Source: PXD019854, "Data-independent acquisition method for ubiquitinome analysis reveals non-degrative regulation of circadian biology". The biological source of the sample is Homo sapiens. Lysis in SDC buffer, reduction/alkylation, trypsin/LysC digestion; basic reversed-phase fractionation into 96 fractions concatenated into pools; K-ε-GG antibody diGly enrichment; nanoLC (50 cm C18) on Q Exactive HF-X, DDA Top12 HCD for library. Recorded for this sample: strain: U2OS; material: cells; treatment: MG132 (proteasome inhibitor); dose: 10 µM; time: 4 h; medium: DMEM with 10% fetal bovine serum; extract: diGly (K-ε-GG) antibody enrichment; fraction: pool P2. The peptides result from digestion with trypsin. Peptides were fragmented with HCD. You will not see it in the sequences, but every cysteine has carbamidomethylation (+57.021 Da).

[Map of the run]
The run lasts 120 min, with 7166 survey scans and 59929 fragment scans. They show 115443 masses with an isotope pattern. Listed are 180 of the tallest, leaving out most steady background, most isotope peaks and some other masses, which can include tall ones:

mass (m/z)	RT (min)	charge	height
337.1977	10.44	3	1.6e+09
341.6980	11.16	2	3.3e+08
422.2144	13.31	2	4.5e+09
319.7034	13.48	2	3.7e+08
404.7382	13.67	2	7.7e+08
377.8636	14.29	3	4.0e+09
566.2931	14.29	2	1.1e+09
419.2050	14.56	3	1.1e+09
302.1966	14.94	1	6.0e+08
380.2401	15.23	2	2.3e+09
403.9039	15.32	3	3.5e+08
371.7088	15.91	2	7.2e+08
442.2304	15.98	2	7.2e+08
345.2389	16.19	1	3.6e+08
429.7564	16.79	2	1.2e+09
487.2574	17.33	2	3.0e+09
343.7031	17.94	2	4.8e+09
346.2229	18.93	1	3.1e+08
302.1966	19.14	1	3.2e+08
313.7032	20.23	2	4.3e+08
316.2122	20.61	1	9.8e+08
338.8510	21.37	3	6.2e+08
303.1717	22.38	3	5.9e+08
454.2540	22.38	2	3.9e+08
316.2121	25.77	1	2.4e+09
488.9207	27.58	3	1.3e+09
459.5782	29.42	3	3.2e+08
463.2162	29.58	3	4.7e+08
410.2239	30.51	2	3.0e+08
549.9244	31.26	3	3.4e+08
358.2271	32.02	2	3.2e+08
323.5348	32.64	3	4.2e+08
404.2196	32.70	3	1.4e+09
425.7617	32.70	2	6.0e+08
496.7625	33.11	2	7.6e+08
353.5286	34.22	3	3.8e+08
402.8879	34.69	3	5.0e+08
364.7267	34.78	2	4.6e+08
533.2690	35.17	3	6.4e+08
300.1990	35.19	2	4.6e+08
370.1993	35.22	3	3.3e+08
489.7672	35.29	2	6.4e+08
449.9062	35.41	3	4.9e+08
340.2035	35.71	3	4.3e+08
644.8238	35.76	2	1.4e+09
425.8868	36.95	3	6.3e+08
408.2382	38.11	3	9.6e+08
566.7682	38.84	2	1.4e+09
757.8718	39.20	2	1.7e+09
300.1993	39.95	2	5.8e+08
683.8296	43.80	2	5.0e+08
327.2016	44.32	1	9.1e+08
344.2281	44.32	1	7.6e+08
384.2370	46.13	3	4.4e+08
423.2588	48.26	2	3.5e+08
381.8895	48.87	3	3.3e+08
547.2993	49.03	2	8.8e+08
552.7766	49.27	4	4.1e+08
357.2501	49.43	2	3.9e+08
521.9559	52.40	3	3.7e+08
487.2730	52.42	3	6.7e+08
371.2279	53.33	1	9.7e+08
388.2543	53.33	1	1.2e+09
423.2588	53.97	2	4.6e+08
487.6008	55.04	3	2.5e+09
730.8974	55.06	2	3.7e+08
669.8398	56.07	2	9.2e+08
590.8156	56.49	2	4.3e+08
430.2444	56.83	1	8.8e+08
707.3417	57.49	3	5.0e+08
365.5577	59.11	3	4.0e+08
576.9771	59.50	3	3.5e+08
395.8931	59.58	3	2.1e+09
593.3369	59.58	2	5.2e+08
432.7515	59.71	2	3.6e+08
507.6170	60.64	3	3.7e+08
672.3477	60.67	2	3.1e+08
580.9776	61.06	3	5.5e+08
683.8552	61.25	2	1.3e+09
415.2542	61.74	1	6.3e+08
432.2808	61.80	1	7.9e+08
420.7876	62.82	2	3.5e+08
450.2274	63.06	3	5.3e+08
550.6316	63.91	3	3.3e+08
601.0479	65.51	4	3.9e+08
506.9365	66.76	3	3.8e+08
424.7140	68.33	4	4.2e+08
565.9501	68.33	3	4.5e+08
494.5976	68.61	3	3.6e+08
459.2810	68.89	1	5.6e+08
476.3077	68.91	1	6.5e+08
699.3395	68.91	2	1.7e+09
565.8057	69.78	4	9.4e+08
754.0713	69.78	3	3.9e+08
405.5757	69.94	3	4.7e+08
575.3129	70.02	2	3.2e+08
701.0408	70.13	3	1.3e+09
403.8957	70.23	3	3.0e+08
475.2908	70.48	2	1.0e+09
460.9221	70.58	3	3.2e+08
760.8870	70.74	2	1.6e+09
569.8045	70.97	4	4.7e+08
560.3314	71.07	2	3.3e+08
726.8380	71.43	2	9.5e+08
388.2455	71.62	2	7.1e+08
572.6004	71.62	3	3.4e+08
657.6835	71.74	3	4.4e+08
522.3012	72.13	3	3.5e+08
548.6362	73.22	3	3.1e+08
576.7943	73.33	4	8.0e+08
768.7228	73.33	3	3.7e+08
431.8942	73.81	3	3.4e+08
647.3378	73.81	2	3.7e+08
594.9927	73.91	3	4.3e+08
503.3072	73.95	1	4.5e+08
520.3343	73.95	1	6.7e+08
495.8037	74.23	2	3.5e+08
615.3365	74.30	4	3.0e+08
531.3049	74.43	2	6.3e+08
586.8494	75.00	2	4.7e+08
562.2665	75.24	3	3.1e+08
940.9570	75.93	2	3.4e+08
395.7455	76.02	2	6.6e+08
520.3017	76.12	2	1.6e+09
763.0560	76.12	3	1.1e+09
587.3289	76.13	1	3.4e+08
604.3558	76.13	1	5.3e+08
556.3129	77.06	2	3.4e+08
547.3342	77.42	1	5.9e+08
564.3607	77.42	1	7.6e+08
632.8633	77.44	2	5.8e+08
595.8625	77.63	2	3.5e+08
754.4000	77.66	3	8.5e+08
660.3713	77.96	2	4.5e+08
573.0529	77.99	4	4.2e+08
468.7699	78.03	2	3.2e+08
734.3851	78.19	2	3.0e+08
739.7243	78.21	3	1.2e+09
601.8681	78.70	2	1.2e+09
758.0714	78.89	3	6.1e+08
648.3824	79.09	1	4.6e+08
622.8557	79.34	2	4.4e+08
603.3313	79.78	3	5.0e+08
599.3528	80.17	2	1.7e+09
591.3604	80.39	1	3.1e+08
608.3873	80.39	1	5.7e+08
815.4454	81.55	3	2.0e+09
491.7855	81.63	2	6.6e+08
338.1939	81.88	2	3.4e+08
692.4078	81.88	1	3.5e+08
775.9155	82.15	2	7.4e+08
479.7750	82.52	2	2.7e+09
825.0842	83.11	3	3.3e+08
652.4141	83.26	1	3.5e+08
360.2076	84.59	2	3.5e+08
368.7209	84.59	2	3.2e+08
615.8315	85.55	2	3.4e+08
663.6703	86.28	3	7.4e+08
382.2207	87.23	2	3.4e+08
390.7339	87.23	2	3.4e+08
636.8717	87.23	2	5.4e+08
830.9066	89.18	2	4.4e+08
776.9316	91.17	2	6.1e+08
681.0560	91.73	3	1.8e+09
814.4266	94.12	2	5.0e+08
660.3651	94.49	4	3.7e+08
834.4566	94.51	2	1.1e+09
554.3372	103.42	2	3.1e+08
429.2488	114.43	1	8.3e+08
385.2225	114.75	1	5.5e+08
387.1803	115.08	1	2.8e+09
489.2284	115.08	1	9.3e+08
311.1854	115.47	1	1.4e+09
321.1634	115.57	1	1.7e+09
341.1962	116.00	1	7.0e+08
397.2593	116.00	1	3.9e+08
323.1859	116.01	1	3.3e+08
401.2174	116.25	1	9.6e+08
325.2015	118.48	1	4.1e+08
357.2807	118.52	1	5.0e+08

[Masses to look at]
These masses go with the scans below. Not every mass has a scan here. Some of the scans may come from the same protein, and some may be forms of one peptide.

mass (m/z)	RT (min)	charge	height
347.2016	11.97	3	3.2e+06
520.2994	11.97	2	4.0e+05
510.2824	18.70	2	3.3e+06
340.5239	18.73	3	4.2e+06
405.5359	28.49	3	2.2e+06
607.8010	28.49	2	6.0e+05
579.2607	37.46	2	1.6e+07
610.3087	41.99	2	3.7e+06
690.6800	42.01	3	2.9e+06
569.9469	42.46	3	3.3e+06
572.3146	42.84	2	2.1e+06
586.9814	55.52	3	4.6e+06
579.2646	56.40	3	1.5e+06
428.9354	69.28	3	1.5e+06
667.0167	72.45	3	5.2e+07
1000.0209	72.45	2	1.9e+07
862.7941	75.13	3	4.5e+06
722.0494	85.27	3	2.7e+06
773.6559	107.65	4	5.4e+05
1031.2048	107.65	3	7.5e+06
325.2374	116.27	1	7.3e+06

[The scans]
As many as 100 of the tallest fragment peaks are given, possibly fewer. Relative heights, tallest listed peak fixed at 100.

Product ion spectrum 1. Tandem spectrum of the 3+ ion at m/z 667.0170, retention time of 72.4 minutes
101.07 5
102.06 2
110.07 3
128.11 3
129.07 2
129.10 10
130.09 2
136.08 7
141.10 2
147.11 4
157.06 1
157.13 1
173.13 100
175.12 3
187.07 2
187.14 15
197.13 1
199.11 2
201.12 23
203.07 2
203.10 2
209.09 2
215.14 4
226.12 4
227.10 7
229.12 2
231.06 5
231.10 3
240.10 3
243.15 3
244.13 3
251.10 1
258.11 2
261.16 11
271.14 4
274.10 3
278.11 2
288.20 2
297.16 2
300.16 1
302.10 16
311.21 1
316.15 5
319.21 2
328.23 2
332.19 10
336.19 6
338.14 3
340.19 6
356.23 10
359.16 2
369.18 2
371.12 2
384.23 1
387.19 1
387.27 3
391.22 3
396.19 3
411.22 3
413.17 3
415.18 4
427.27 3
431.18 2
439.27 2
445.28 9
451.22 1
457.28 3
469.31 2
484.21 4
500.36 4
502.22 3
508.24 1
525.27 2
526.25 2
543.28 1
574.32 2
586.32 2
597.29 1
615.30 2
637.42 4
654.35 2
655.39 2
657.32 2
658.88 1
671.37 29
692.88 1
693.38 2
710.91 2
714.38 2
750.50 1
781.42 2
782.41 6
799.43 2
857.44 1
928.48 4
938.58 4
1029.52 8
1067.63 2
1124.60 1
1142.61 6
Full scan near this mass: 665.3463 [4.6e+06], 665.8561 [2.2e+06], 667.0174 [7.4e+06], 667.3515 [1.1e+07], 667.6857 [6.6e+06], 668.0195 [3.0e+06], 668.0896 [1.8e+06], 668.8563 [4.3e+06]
Peak assignments:
  147.11 y1 +K
  261.16 y2 +N
  332.19 y3 +A
  445.28 y4 +L
  574.32 y5 +E
  671.37 y6 +P
  336.19 y6++
  799.43 y7 +Q
  928.48 y8 +E
  1029.52 y9 +T
  1142.61 y10 +L
  692.88 y11++ +K(gg)
  201.12 b2 +SL
  316.15 b3 +D
  431.18 b4 +D
  502.22 b5 +A
  615.30 b6 +L
  857.44 b7 +K(gg)
  129.10 y1-H2O
  130.09 y1-NH3
  243.15 y2-H2O
  244.13 y2-NH3
  427.27 y4-H2O
  654.35 y6-NH3
  781.42 y7-H2O
  782.41 y7-NH3
  391.22 y7-H2O++
  1124.60 y10-H2O
  413.17 b4-H2O
  484.21 b5-H2O
  597.29 b6-H2O
  173.13 a2
  187.07 internal DA
  187.14 internal LT-CO
  197.13 internal LT-H2O
  199.11 internal PE-CO
  203.07 internal DD-CO
  203.10 internal TE-CO
  209.09 internal PE-H2O
  215.14 internal LT
  226.12 internal QP
  227.10 internal PE
  229.12 internal LD
  231.06 internal DD
  231.10 internal TE
  240.10 internal EQ-H2O
  258.11 internal EQ
  300.16 internal DAL
  302.10 internal DDA
  328.23 internal LK(gg)-CO
  340.19 internal PEL
  356.23 internal LK(gg)
  359.16 internal TEQ
  411.22 internal PELA
  415.18 internal LDDA
  439.27 internal K(gg)LT-H2O
  457.28 internal K(gg)LT
  469.31 internal LK(gg)L
  525.27 internal PELAN
  586.32 internal K(gg)LTE
  101.07 imm. Q
  102.06 imm. E
  693.38 y11++ isotope
Candidates, best first:
1. SLDDALK(gg)LTEQPELANK (prob. 0.99)

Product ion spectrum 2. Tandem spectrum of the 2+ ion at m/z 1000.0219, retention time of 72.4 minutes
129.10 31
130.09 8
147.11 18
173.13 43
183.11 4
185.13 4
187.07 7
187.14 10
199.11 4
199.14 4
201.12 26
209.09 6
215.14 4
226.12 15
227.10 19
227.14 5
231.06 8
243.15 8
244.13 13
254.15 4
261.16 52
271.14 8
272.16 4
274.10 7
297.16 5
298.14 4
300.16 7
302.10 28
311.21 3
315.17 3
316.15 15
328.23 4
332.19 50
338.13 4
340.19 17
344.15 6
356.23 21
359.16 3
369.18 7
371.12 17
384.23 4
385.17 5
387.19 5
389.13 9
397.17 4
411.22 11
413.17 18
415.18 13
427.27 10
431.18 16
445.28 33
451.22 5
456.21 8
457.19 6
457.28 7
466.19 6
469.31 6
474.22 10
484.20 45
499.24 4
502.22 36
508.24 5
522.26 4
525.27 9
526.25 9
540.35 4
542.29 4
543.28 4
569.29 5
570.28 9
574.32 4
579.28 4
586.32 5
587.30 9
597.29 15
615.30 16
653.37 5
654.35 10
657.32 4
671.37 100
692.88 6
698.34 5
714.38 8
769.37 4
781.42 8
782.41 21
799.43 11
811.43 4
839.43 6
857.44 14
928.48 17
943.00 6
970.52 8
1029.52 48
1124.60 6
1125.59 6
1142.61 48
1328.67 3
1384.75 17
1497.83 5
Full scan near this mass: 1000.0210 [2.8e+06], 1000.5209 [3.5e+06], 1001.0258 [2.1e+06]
The same neutral mass as scan 1, at another charge and at about the same time. Recurring here: scan 1's y4, y5, y6, y7, y8, y9, y10 and y11++.
Peak assignments:
  147.11 y1 +K
  261.16 y2 +N
  332.19 y3 +A
  445.28 y4 +L
  574.32 y5 +E
  671.37 y6 +P
  799.43 y7 +Q
  928.48 y8 +E
  1029.52 y9 +T
  1142.61 y10 +L
  1384.75 y11 +K(gg)
  692.88 y11++
  1497.83 y12 +L
  201.12 b2 +SL
  316.15 b3 +D
  431.18 b4 +D
  502.22 b5 +A
  615.30 b6 +L
  857.44 b7 +K(gg)
  970.52 b8 +L
  1328.67 b11 +TEQ
  129.10 y1-H2O
  130.09 y1-NH3
  243.15 y2-H2O
  244.13 y2-NH3
  315.17 y3-NH3
  427.27 y4-H2O
  653.37 y6-H2O
  654.35 y6-NH3
  781.42 y7-H2O
  782.41 y7-NH3
  1124.60 y10-H2O
  183.11 b2-H2O
  298.14 b3-H2O
  413.17 b4-H2O
  484.20 b5-H2O
  597.29 b6-H2O
  839.43 b7-H2O
  769.37 b13-NH3++
  173.13 a2
  474.22 a5
  587.30 a6
  185.13 internal AL
  187.07 internal DA
  187.14 internal LT-CO
  199.11 internal PE-CO
  209.09 internal PE-H2O
  215.14 internal LT
  226.12 internal QP
  227.10 internal PE
  231.06 internal DD
  300.16 internal DAL
  302.10 internal DDA
  328.23 internal LK(gg)-CO
  340.19 internal PEL
  344.15 internal LDD
  356.23 internal LK(gg)
  359.16 internal TEQ
  411.22 internal PELA
  415.18 internal LDDA
  456.21 internal TEQP
  457.28 internal K(gg)LT
  469.31 internal LK(gg)L
  525.27 internal PELAN
  540.35 internal ALK(gg)L
  542.29 internal DALK(gg)
  586.32 internal K(gg)LTE
  1125.59 y10-H2O isotope
Candidates, best first:
1. SLDDALK(gg)LTEQPELANK (prob. 0.99)

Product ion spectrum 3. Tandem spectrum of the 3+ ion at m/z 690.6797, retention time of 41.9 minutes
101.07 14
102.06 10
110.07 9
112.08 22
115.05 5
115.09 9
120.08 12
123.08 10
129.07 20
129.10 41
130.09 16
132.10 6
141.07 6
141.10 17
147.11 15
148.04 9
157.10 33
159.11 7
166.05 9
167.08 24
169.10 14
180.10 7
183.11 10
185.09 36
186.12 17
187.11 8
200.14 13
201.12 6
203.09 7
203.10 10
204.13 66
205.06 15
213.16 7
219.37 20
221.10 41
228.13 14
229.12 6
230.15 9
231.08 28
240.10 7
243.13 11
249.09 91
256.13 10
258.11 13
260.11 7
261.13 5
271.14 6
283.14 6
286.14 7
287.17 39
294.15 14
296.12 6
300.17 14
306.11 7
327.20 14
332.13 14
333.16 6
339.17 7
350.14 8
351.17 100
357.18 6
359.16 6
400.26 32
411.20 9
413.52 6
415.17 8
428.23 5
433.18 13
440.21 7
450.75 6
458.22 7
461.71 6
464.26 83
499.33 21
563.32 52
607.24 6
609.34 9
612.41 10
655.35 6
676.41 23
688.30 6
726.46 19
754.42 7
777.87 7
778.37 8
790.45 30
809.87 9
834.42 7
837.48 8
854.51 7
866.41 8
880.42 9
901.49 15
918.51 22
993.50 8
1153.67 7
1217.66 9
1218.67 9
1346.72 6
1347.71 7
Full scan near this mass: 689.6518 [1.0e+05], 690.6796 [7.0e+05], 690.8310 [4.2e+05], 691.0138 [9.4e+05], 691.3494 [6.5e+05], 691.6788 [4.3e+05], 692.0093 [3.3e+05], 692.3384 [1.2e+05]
Peak assignments:
  147.11 y1 +K
  204.13 y2 +G
  351.17 y3 +M(ox)
  464.26 y4 +I
  563.32 y5 +V
  676.41 y6 +L
  790.45 y7 +N
  918.51 y8 +Q
  1217.66 y10 +GK(gg)
  609.34 y10++
  1346.72 y11 +E
  249.09 b2 +M(ox)T
  350.14 b3 +T
  129.10 y1-H2O
  130.09 y1-NH3
  186.12 y2-H2O
  187.11 y2-NH3
  287.17 y3-CH4SO
  333.16 y3-H2O
  400.26 y4-CH4SO
  499.33 y5-CH4SO
  612.41 y6-CH4SO
  726.46 y7-CH4SO
  854.51 y8-CH4SO
  901.49 y8-NH3
  1153.67 y10-CH4SO
  185.09 b2-CH4SO
  231.08 b2-H2O
  286.14 b3-CH4SO
  332.13 b3-H2O
  433.18 b4-H2O
  607.24 b6-H2O
  221.10 a2
  200.14 internal NL-CO
  201.12 internal VE-CO
  203.10 internal TT
  205.06 internal M(ox)G
  213.16 internal LV
  228.13 internal NL
  229.12 internal VE
  261.13 internal IM(ox)
  300.17 internal GK(gg)
  327.20 internal NLV
  428.23 internal GK(gg)Q
  101.07 imm. Q
  102.06 imm. E
  1218.67 y10 isotope
Candidates, best first:
1. M(ox)TTTSSVEGK(gg)QNLVIM(ox)GK (prob. 0.99)

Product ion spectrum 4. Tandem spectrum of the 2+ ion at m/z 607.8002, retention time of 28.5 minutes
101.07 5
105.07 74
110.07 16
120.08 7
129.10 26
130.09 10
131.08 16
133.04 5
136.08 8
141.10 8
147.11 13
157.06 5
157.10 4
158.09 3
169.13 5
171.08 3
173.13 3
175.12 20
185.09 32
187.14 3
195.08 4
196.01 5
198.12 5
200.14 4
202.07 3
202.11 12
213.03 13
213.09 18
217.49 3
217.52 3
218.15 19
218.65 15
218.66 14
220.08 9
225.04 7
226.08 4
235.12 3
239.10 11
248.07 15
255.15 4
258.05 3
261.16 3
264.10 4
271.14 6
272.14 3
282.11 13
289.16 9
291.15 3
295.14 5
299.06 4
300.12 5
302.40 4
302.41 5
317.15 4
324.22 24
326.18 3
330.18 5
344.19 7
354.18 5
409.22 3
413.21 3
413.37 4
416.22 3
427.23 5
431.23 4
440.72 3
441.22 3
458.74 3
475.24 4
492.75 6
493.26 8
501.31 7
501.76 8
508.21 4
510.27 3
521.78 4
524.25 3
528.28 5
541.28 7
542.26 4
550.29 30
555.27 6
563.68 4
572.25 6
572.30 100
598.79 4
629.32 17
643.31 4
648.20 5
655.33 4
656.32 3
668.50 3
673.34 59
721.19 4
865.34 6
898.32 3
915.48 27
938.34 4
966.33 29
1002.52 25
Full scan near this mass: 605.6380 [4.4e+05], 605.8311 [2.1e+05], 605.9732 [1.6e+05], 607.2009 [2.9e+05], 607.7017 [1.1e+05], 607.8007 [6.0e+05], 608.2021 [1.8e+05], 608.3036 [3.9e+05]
Peak assignments:
  175.12 y1 +R
  289.16 y2 +N
  475.24 y3 +W
  572.30 y4 +P
  673.34 y5 +T
  915.48 y6 +K(gg)
  1002.52 y7 +S
  501.76 y7++
  550.29 y8++ +P
  213.09 b2 +DP
  300.12 b3 +S
  542.26 b4 +K(gg)
  643.31 b5 +T
  158.09 y1-NH3
  272.14 y2-NH3
  555.27 y4-NH3
  655.33 y5-H2O
  656.32 y5-NH3
  492.75 y7-H2O++
  541.28 y8-H2O++
  195.08 b2-H2O
  282.11 b3-H2O
  524.25 b4-H2O
  185.09 a2
  598.79 precursor-H2O++
  326.18 internal K(gg)T-H2O
  330.18 internal SK(gg)
  344.19 internal K(gg)T
  409.22 internal PSK(gg)-H2O
  413.21 internal SK(gg)T-H2O
  427.23 internal PSK(gg)
  431.23 internal SK(gg)T
  528.28 internal PSK(gg)T
Candidates, best first:
1. DPSK(gg)TPWNR (prob. 0.99)

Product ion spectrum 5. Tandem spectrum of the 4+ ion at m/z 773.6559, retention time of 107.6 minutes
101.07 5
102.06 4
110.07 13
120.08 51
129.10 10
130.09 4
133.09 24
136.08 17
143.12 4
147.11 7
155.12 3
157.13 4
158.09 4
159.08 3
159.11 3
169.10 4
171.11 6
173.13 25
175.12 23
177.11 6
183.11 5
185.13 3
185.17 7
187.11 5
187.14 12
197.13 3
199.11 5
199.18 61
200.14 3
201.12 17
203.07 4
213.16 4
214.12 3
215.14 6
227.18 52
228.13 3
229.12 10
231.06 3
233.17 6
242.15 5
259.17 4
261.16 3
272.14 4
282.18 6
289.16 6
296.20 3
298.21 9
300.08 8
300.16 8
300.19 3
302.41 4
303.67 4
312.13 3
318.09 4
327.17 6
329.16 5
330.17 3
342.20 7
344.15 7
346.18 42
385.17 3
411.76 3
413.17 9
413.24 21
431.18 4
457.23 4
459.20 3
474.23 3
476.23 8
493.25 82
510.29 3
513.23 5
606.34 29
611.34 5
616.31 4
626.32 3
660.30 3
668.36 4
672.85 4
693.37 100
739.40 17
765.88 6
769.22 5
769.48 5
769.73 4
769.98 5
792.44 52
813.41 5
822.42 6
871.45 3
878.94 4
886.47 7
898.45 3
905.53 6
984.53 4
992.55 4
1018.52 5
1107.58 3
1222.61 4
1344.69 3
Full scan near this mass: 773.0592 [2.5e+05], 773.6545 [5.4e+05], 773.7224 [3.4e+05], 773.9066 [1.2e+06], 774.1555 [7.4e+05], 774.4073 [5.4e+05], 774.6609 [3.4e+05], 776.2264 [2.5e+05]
Peak assignments:
  175.12 y1 +R
  289.16 y2 +N
  346.18 y3 +G
  493.25 y4 +F
  606.34 y5 +I
  303.67 y5++
  693.37 y6 +S
  792.44 y7 +V
  905.53 y8 +L
  992.55 y9 +S
  1107.58 y10 +D
  1222.61 y11 +D
  227.18 b2 +LL
  298.21 b3 +A
  413.24 b4 +D
  510.29 b5 +P
  611.34 b6 +T
  668.36 b7 +G
  739.40 b8 +A
  886.47 b9 +F
  765.88 b14++
  822.42 b15++ +L
  158.09 y1-NH3
  272.14 y2-NH3
  329.16 y3-NH3
  476.23 y4-NH3
  813.41 b15-H2O++
  199.18 a2
  157.13 internal LA-CO
  159.08 internal TG
  159.11 internal VS-CO
  169.10 internal VS-H2O
  171.11 internal PT-CO
  173.13 internal SL-CO
  183.11 internal SL-H2O
  185.13 internal LA
  185.17 internal LV-CO
  187.11 internal VS
  199.11 internal PT
  201.12 internal SL
  203.07 internal DS
  213.16 internal LV
  229.12 internal DL
  231.06 internal DD
  233.17 internal IF-CO
  261.16 internal IF
  282.18 internal SLV-H2O
  300.08 internal DDS-H2O
  300.16 internal LAD
  300.19 internal SLV
  318.09 internal DDS
  327.17 internal PTGA
  330.17 internal TDL
  342.20 internal DLL
  344.15 internal LDD
  385.17 internal ADPT
  431.18 internal LDDS
  457.23 internal LLDD
  474.23 internal PTGAF
  102.06 imm. E
  120.08 imm. F
Candidates, best first:
1. LLADPTGAFGK(gg)ETDLLLDDSLVSIFGNR (prob. 0.99)

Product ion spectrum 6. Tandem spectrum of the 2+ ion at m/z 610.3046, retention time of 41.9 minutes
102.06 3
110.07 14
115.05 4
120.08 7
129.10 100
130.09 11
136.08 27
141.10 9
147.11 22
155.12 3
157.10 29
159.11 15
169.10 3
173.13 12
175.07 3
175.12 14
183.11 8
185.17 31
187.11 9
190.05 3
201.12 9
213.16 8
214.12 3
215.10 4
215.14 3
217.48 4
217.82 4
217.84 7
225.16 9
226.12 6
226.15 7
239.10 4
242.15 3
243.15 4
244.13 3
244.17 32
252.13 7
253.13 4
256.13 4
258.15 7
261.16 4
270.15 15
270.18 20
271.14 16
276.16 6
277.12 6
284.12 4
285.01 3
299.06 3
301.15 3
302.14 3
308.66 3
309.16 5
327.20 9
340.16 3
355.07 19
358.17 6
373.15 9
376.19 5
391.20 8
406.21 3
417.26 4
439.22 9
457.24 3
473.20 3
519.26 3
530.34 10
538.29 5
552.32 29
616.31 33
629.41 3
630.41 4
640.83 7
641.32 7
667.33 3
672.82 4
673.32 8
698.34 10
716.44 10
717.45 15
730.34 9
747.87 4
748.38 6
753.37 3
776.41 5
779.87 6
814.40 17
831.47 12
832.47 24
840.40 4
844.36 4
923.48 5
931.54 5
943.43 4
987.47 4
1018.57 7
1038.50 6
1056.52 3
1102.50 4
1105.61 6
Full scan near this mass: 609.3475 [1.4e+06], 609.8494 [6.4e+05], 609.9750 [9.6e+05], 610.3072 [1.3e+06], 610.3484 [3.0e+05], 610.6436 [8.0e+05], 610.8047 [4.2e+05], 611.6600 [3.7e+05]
Peak assignments:
  147.11 y1 +K
  276.16 y2 +E
  439.22 y3 +Y
  538.29 y4 +V
  667.33 y5 +E
  814.40 y6 +F
  406.21 b2 +YK(gg)
  391.20 b5++ +FEV
  129.10 y1-H2O
  130.09 y1-NH3
  258.15 y2-H2O
  102.06 imm. E
  120.08 imm. F
  136.08 imm. Y
Candidates, best first:
1. YK(gg)FEVYEK (prob. 0.90)

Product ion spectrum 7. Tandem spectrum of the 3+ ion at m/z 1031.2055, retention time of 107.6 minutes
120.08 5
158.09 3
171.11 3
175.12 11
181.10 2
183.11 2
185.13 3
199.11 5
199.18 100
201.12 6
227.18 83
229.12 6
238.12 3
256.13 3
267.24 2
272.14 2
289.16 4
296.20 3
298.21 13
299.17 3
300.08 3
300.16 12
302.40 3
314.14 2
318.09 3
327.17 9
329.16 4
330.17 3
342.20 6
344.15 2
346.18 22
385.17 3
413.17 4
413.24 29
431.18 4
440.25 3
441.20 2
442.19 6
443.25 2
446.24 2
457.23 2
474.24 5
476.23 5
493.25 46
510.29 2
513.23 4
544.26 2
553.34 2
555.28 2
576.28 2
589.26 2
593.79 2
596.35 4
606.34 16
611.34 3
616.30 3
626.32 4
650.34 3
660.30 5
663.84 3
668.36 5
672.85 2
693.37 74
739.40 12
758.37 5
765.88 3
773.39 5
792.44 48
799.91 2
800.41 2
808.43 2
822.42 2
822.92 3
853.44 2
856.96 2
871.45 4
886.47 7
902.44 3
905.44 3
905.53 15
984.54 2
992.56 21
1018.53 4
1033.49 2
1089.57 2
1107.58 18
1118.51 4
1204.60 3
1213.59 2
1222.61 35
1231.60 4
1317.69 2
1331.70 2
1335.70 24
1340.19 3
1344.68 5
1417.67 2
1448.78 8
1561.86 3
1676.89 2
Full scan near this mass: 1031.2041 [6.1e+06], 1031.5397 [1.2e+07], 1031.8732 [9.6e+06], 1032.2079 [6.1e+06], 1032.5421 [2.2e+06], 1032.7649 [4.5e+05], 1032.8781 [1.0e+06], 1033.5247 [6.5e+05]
Same neutral mass as scan 5, at another charge and at about the same time. Recurring here: that scan's y4, y5, y6, y7, y8, y9, y10 and y11.
Peak assignments:
  175.12 y1 +R
  289.16 y2 +N
  346.18 y3 +G
  493.25 y4 +F
  606.34 y5 +I
  693.37 y6 +S
  792.44 y7 +V
  905.53 y8 +L
  992.56 y9 +S
  1107.58 y10 +D
  1222.61 y11 +D
  1335.70 y12 +L
  1448.78 y13 +L
  1561.86 y14 +L
  1676.89 y15 +D
  1340.19 y24++
  227.18 b2 +LL
  298.21 b3 +A
  413.24 b4 +D
  510.29 b5 +P
  611.34 b6 +T
  668.36 b7 +G
  739.40 b8 +A
  886.47 b9 +F
  765.88 b14++
  822.42 b15++ +L
  158.09 y1-NH3
  272.14 y2-NH3
  329.16 y3-NH3
  476.23 y4-NH3
  1089.57 y10-H2O
  1204.60 y11-H2O
  1317.69 y12-H2O
  199.18 a2
  171.11 internal PT-CO
  181.10 internal PT-H2O
  183.11 internal SL-H2O
  185.13 internal LA
  199.11 internal PT
  201.12 internal SL
  229.12 internal DL
  238.12 internal PTG-H2O
  256.13 internal PTG
  300.08 internal DDS-H2O
  300.16 internal LAD
  314.14 internal DPT
  318.09 internal DDS
  327.17 internal PTGA
  330.17 internal TDL
  342.20 internal DLL
  344.15 internal LDD
  385.17 internal ADPT
  431.18 internal LDDS
  443.25 internal TDLL
  457.23 internal LLDD
  474.24 internal PTGAF
  576.28 internal FGK(gg)E
  120.08 imm. F
  822.92 b15++ isotope
Candidates, best first:
1. LLADPTGAFGK(gg)ETDLLLDDSLVSIFGNR (prob. 0.99)

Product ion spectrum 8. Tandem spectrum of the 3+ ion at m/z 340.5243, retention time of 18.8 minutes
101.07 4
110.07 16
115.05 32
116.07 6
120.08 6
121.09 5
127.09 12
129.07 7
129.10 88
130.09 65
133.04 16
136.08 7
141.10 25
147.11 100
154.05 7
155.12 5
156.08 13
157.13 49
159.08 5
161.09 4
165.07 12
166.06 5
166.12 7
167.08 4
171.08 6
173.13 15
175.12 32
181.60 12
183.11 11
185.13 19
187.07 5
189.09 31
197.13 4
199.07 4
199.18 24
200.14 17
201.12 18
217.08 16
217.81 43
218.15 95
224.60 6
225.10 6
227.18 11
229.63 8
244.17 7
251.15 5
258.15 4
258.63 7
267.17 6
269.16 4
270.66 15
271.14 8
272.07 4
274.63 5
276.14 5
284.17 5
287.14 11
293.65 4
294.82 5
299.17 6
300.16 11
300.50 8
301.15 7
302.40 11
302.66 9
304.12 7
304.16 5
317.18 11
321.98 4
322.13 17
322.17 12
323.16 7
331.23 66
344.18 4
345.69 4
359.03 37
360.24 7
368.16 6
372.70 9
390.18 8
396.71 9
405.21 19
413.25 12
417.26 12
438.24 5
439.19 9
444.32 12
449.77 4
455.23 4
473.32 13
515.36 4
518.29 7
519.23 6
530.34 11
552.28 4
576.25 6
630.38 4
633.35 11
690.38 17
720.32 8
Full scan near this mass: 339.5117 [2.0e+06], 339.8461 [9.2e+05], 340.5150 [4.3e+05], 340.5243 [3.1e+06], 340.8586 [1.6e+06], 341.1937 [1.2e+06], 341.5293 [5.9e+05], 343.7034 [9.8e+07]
Peak assignments:
  147.11 y1 +K
  218.15 y2 +A
  331.23 y3 +I
  166.12 y3++
  444.32 y4 +I
  515.36 y5 +A
  630.38 y6 +D
  390.18 b2 +M(ox)K(gg)
  576.25 b4 +DA
  129.10 y1-H2O
  130.09 y1-NH3
  200.14 y2-H2O
  201.12 y2-NH3
  300.16 internal DAI
Candidates, best first:
1. M(ox)K(gg)DAIIAK (prob. 0.99)

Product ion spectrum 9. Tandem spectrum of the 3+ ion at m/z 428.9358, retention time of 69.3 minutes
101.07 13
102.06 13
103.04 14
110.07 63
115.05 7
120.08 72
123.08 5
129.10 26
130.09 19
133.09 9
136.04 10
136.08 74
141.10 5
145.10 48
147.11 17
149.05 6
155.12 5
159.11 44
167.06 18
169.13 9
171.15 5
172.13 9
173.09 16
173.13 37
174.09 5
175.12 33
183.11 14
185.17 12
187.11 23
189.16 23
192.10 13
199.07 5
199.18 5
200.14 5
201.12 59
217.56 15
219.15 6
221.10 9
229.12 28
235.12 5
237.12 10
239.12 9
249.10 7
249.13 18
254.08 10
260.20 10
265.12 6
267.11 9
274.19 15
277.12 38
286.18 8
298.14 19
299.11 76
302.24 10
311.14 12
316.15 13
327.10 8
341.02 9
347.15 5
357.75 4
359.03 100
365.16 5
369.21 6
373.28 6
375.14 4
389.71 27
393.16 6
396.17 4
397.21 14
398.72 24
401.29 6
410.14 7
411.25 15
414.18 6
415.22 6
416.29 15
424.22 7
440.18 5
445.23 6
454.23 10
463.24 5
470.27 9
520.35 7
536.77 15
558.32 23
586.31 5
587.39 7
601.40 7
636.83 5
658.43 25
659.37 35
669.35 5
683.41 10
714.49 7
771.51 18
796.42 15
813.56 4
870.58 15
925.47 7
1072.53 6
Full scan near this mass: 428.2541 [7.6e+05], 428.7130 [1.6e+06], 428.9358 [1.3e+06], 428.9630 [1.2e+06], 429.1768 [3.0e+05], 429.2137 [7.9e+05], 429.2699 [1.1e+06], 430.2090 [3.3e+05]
Peak assignments: none made
Candidates, best first: unassigned

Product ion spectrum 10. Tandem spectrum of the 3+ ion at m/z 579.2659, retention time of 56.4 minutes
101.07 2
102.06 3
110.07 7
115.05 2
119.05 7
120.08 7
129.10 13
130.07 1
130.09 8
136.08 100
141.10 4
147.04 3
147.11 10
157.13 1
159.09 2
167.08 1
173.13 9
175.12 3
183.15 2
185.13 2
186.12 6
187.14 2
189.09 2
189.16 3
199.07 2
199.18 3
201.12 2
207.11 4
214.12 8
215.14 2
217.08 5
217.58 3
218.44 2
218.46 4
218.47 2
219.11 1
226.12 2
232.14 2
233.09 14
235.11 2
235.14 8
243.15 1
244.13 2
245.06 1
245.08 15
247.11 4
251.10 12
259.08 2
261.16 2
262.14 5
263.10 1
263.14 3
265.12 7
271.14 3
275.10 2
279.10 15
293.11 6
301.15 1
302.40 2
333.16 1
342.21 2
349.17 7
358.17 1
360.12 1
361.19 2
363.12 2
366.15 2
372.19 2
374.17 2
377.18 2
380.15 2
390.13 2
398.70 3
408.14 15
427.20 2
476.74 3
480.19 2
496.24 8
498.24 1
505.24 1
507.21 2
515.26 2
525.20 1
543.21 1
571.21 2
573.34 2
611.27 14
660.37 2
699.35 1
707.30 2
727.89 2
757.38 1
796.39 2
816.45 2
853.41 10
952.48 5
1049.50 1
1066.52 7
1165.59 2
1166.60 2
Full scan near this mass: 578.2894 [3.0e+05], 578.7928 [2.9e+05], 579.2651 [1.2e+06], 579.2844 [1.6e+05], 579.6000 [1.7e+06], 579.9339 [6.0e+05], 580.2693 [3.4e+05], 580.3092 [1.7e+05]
Peak assignments:
  147.11 y1 +K
  262.14 y2 +D
  349.17 y3 +S
  496.24 y4 +F
  611.27 y5 +D
  853.41 y6 +K(gg)
  427.20 y6++
  952.48 y7 +V
  476.74 y7++
  1066.52 y8 +N
  1165.59 y9 +V
  279.10 b2 +YD
  408.14 b3 +E
  571.21 b4 +Y
  129.10 y1-H2O
  130.09 y1-NH3
  244.13 y2-H2O
  1049.50 y8-NH3
  390.13 b3-H2O
  251.10 a2
  380.15 a3
  543.21 a4
  186.12 internal VN-CO
  207.11 internal FS-CO
  214.12 internal VN
  217.08 internal DE-CO
  235.11 internal FS
  235.14 internal YV-CO
  245.08 internal DE
  263.10 internal DF
  263.14 internal YV
  265.12 internal EY-CO
  275.10 internal EY-H2O
  293.11 internal EY
  342.21 internal VK(gg)
  358.17 internal K(gg)D
  377.18 internal YVN
  505.24 internal K(gg)DF
  507.21 internal DEYV
  102.06 imm. E
  120.08 imm. F
  136.08 imm. Y
  1166.60 y9 isotope
Candidates, best first:
1. YDEYVNVK(gg)DFSDK (prob. 0.99)

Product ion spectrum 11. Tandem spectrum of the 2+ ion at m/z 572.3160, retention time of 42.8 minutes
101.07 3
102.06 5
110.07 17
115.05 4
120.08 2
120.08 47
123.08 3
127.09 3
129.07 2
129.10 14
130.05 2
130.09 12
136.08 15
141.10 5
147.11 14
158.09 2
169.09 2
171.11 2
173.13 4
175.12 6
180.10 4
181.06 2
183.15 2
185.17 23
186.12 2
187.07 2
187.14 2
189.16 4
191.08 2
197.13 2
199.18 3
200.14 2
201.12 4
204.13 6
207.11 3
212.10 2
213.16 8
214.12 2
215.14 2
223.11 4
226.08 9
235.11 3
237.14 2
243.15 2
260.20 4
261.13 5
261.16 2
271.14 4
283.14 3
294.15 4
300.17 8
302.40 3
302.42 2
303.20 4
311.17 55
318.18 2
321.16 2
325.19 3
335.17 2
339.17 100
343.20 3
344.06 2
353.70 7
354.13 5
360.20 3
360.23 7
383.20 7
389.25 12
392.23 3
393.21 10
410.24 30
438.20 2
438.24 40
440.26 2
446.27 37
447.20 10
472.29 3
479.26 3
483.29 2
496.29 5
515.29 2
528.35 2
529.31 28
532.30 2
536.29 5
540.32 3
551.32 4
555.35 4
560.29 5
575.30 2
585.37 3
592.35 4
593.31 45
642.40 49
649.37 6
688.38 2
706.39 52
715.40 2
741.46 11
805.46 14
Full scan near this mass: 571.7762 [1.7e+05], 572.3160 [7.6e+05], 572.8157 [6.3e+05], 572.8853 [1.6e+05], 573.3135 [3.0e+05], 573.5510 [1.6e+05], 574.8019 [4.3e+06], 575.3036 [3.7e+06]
Peak assignments:
  147.11 y1 +K
  389.25 y2 +K(gg)
  446.27 y3 +G
  593.31 y4 +M(ox)
  706.39 y5 +I
  353.70 y5++
  805.46 y6 +V
  226.08 b2 +(pyro)-QN
  339.17 b3 +L
  438.24 b4 +V
  551.32 b5 +I
  129.10 y1-H2O
  130.09 y1-NH3
  529.31 y4-CH4SO
  575.30 y4-H2O
  642.40 y5-CH4SO
  741.46 y6-CH4SO
  321.16 b3-H2O
  311.17 a3
  410.24 a4
  540.32 precursor-CH4SO++
  185.17 internal LV-CO
  213.16 internal LV
  261.13 internal IM(ox)
  300.17 internal GK(gg)
  360.20 internal VIM(ox)
  447.20 internal M(ox)GK(gg)
  560.29 internal IM(ox)GK(gg)
  101.07 imm. Q
Candidates, best first:
1. (pyro)-QNLVIM(ox)GK(gg)K (prob. 0.99)

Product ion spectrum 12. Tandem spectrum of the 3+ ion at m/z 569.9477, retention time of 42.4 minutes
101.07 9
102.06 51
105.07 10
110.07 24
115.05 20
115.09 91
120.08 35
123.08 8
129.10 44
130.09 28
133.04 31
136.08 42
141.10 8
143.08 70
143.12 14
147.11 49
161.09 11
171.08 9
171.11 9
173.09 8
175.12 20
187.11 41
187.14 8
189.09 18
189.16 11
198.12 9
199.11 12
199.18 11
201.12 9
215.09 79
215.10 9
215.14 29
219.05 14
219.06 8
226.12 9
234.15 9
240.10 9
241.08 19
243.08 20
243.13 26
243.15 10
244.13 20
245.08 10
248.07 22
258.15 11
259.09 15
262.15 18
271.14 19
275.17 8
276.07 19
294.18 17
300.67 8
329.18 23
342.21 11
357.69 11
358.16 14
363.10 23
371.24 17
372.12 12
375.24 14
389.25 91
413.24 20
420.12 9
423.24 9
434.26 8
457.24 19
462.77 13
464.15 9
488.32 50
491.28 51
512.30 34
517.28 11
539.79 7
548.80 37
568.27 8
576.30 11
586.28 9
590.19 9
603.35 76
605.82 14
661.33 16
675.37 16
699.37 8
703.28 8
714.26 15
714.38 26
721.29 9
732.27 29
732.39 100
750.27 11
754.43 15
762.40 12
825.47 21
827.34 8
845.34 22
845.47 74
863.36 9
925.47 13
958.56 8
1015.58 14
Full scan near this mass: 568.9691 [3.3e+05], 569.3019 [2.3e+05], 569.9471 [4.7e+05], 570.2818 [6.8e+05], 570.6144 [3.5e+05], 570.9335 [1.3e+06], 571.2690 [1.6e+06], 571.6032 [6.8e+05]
Peak assignments:
  147.11 y1 +K
  389.25 y2 +K(gg)
  488.32 y3 +V
  603.35 y4 +D
  732.39 y5 +E
  845.47 y6 +I
  423.24 y6++
  958.56 y7 +I
  1015.58 y8 +G
  143.08 b2 +AA
  244.13 b3 +T
  750.27 b8
  863.36 b9 +I
  129.10 y1-H2O
  130.09 y1-NH3
  371.24 y2-H2O
  714.38 y5-H2O
  357.69 y5-H2O++
  226.12 b3-H2O
  732.27 b8-H2O
  845.34 b9-H2O
  115.09 a2
  258.15 internal SGI
  358.16 internal IED
  363.10 internal SCD
  413.24 internal GIIE
  420.12 internal CDSG
  457.24 internal DVK(gg)
  464.15 internal TSCD
  586.28 internal EDVK(gg)
  102.06 imm. E
  133.04 imm. C(cam)
Candidates, best first:
1. AATSCDSGIIEDVK(gg)K (prob. 0.99)

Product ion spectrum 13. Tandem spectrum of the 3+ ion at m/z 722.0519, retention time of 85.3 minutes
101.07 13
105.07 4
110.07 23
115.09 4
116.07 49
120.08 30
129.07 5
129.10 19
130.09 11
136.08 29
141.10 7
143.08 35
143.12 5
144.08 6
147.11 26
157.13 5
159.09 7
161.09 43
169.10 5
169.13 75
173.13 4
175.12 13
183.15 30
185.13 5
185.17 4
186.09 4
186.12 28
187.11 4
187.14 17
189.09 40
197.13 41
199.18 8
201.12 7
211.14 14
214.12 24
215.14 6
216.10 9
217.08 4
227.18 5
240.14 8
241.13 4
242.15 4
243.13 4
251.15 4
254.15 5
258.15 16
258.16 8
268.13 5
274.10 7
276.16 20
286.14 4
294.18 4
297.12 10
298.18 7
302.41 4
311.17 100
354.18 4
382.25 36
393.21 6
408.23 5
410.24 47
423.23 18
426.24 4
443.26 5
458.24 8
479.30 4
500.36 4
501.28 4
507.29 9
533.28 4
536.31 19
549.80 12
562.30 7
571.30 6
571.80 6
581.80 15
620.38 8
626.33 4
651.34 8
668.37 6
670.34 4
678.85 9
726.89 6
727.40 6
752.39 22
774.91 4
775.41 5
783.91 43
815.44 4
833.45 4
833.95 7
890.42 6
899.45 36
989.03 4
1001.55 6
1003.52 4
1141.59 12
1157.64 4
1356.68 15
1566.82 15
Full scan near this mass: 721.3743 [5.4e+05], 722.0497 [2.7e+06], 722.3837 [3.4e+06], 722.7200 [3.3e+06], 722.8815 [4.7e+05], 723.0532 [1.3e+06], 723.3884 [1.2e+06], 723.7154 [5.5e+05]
Peak assignments:
  147.11 y1 +K
  276.16 y2 +E
  423.23 y3 +F
  536.31 y4 +L
  651.34 y5 +D
  752.39 y6 +T
  899.45 y7 +F
  1141.59 y8 +K(gg)
  571.30 y8++
  1356.68 y10 +SQ
  678.85 y10++
  1566.82 y12 +PI
  783.91 y12++
  833.45 y13++ +V
  189.09 b2 +ST
  286.14 b3 +P
  129.10 y1-H2O
  130.09 y1-NH3
  626.33 y9-H2O++
  670.34 y10-NH3++
  774.91 y12-H2O++
  268.13 b3-H2O
  161.09 a2
  258.15 a3
  298.18 internal TPV
  311.17 internal PVN
  410.24 internal PVNV
  426.24 internal PISQ
  458.24 internal SQK(gg)
  507.29 internal PVNVP
  620.38 internal PVNVPI
  668.37 internal PISQK(gg)
  815.44 internal PISQK(gg)F
  101.07 imm. Q
  120.08 imm. F
  571.80 y8++ isotope
  775.41 y12-H2O++ isotope
  833.95 y13++ isotope
Candidates, best first:
1. STPVNVPISQK(gg)FTDLFEK (prob. 0.99)

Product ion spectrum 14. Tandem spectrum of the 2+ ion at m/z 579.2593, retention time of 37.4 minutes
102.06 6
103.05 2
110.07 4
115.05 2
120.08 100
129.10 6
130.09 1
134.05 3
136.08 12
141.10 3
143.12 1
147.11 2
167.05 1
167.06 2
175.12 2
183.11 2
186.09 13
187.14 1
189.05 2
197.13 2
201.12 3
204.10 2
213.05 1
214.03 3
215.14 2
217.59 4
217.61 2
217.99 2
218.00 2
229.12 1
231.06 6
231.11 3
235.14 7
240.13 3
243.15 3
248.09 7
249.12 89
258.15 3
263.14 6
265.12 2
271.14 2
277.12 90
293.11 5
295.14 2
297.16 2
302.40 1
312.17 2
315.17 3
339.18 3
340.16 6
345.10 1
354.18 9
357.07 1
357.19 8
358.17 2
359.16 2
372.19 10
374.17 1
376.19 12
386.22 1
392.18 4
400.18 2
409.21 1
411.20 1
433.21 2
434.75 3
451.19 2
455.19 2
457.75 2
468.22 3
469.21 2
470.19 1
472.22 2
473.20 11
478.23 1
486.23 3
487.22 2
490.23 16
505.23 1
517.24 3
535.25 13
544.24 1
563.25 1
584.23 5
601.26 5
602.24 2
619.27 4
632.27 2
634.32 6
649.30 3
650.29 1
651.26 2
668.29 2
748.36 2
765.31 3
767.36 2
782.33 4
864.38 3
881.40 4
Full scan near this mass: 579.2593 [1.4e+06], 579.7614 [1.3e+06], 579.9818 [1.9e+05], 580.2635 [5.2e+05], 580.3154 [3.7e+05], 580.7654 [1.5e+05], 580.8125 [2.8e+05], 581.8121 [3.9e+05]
Peak assignments:
  134.05 y1 +D
  248.09 y2 +N
  490.23 y3 +K(gg)
  619.27 y4 +E
  782.33 y5 +Y
  881.40 y6 +V
  277.12 b2 +FE
  376.19 b3 +V
  668.29 b5 +YE
  231.06 y2-NH3
  472.22 y3-H2O
  473.20 y3-NH3
  601.26 y4-H2O
  602.24 y4-NH3
  765.31 y5-NH3
  864.38 y6-NH3
  650.29 b5-H2O
  249.12 a2
  201.12 internal EV-CO
  229.12 internal EV
  235.14 internal VY-CO
  263.14 internal VY
  265.12 internal YE-CO
  293.11 internal YE
  354.18 internal EK(gg)-H2O
  357.19 internal K(gg)N
  372.19 internal EK(gg)
  374.17 internal EVY-H2O
  392.18 internal EVY
  468.22 internal EK(gg)N-H2O
  486.23 internal EK(gg)N
  517.24 internal YEK(gg)-H2O
  535.25 internal YEK(gg)
  634.32 internal VYEK(gg)
  649.30 internal YEK(gg)N
  102.06 imm. E
  120.08 imm. F
  136.08 imm. Y
Candidates, best first:
1. FEVYEK(gg)ND (prob. 0.99)

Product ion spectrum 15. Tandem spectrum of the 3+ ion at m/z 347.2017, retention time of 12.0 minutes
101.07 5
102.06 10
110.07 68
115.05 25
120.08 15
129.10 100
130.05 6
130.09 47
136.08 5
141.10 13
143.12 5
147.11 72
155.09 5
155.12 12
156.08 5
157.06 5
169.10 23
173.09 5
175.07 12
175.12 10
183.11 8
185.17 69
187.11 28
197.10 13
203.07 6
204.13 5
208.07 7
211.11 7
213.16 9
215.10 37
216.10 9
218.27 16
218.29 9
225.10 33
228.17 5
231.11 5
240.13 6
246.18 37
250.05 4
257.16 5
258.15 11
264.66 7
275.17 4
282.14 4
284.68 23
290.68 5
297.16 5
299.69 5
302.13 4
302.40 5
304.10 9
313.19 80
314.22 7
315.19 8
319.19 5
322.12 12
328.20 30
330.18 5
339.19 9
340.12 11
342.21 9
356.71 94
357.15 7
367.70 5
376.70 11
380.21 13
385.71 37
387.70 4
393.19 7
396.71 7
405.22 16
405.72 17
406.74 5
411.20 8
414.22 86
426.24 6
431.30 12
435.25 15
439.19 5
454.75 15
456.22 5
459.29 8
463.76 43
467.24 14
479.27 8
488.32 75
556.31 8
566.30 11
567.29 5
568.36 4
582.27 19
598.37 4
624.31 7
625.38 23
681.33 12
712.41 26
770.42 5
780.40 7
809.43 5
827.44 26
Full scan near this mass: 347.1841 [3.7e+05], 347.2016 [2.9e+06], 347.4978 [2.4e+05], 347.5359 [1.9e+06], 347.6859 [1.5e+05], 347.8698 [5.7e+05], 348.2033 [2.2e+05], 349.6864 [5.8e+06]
Peak assignments:
  147.11 y1 +K
  246.18 y2 +V
  488.32 y3 +K(gg)
  625.38 y4 +H
  313.19 y4++
  712.41 y5 +S
  356.71 y5++
  827.44 y6 +D
  414.22 y6++
  463.76 y7++ +V
  213.16 b2 +IV
  129.10 y1-H2O
  130.09 y1-NH3
  228.17 y2-H2O
  809.43 y6-H2O
  405.22 y6-H2O++
  454.75 y7-H2O++
  185.17 a2
  175.07 internal DS-CO
  187.11 internal VD-CO
  197.10 internal SH-CO
  203.07 internal DS
  215.10 internal VD
  225.10 internal SH
  302.13 internal VDS
  314.22 internal K(gg)V-CO
  322.12 internal DSH-H2O
  340.12 internal DSH
  342.21 internal K(gg)V
  380.21 internal HK(gg)
  439.19 internal VDSH
  467.24 internal SHK(gg)
  479.27 internal HK(gg)V
  566.30 internal SHK(gg)V
  582.27 internal DSHK(gg)
  110.07 imm. H
Candidates, best first:
1. IVDSHK(gg)VK (prob. 0.99)

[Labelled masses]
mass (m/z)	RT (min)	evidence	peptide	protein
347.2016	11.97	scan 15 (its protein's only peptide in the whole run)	IVDSHK(gg)VK	PTK2 (rests on one peptide)
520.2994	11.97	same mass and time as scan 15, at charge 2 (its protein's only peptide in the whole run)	IVDSHK(gg)VK	PTK2 (rests on one peptide)
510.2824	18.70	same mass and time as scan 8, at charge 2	M(ox)K(gg)DAIIAK	PDCD6IP
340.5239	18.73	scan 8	M(ox)K(gg)DAIIAK	PDCD6IP
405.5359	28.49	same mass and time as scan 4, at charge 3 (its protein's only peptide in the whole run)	DPSK(gg)TPWNR	RTN3 (rests on one peptide)
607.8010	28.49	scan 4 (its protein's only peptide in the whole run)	DPSK(gg)TPWNR	RTN3 (rests on one peptide)
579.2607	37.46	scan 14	FEVYEK(gg)ND	DHFR
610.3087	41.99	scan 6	YK(gg)FEVYEK	DHFR
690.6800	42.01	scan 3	M(ox)TTTSSVEGK(gg)QNLVIM(ox)GK	DHFR
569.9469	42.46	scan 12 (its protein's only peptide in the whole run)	AATSCDSGIIEDVK(gg)K	TMEM131L (rests on one peptide)
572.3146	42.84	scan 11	(pyro)-QNLVIM(ox)GK(gg)K	DHFR
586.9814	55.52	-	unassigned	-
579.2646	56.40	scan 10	YDEYVNVK(gg)DFSDK	PDCD6IP
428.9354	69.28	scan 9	unassigned	-
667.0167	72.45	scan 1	SLDDALK(gg)LTEQPELANK	DHFR
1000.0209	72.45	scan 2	SLDDALK(gg)LTEQPELANK	DHFR
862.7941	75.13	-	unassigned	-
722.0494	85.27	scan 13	STPVNVPISQK(gg)FTDLFEK	PDCD6IP
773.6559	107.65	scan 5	LLADPTGAFGK(gg)ETDLLLDDSLVSIFGNR	PRDX5
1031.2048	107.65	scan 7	LLADPTGAFGK(gg)ETDLLLDDSLVSIFGNR	PRDX5
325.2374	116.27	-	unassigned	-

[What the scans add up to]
- Scans 1, 2, 3, 6, 11 and 14: 5 peptides of Dihydrofolate reductase (DHFR, P00374). These scans cover residues 38-56, 93-109 and 178-187 of its 187 residues.
- Scans 8, 10 and 13: 3 peptides of Programmed cell death 6-interacting protein (PDCD6IP, Q8WUM4). These scans cover residues 208-215, 291-303 and 340-357 of its 868 residues.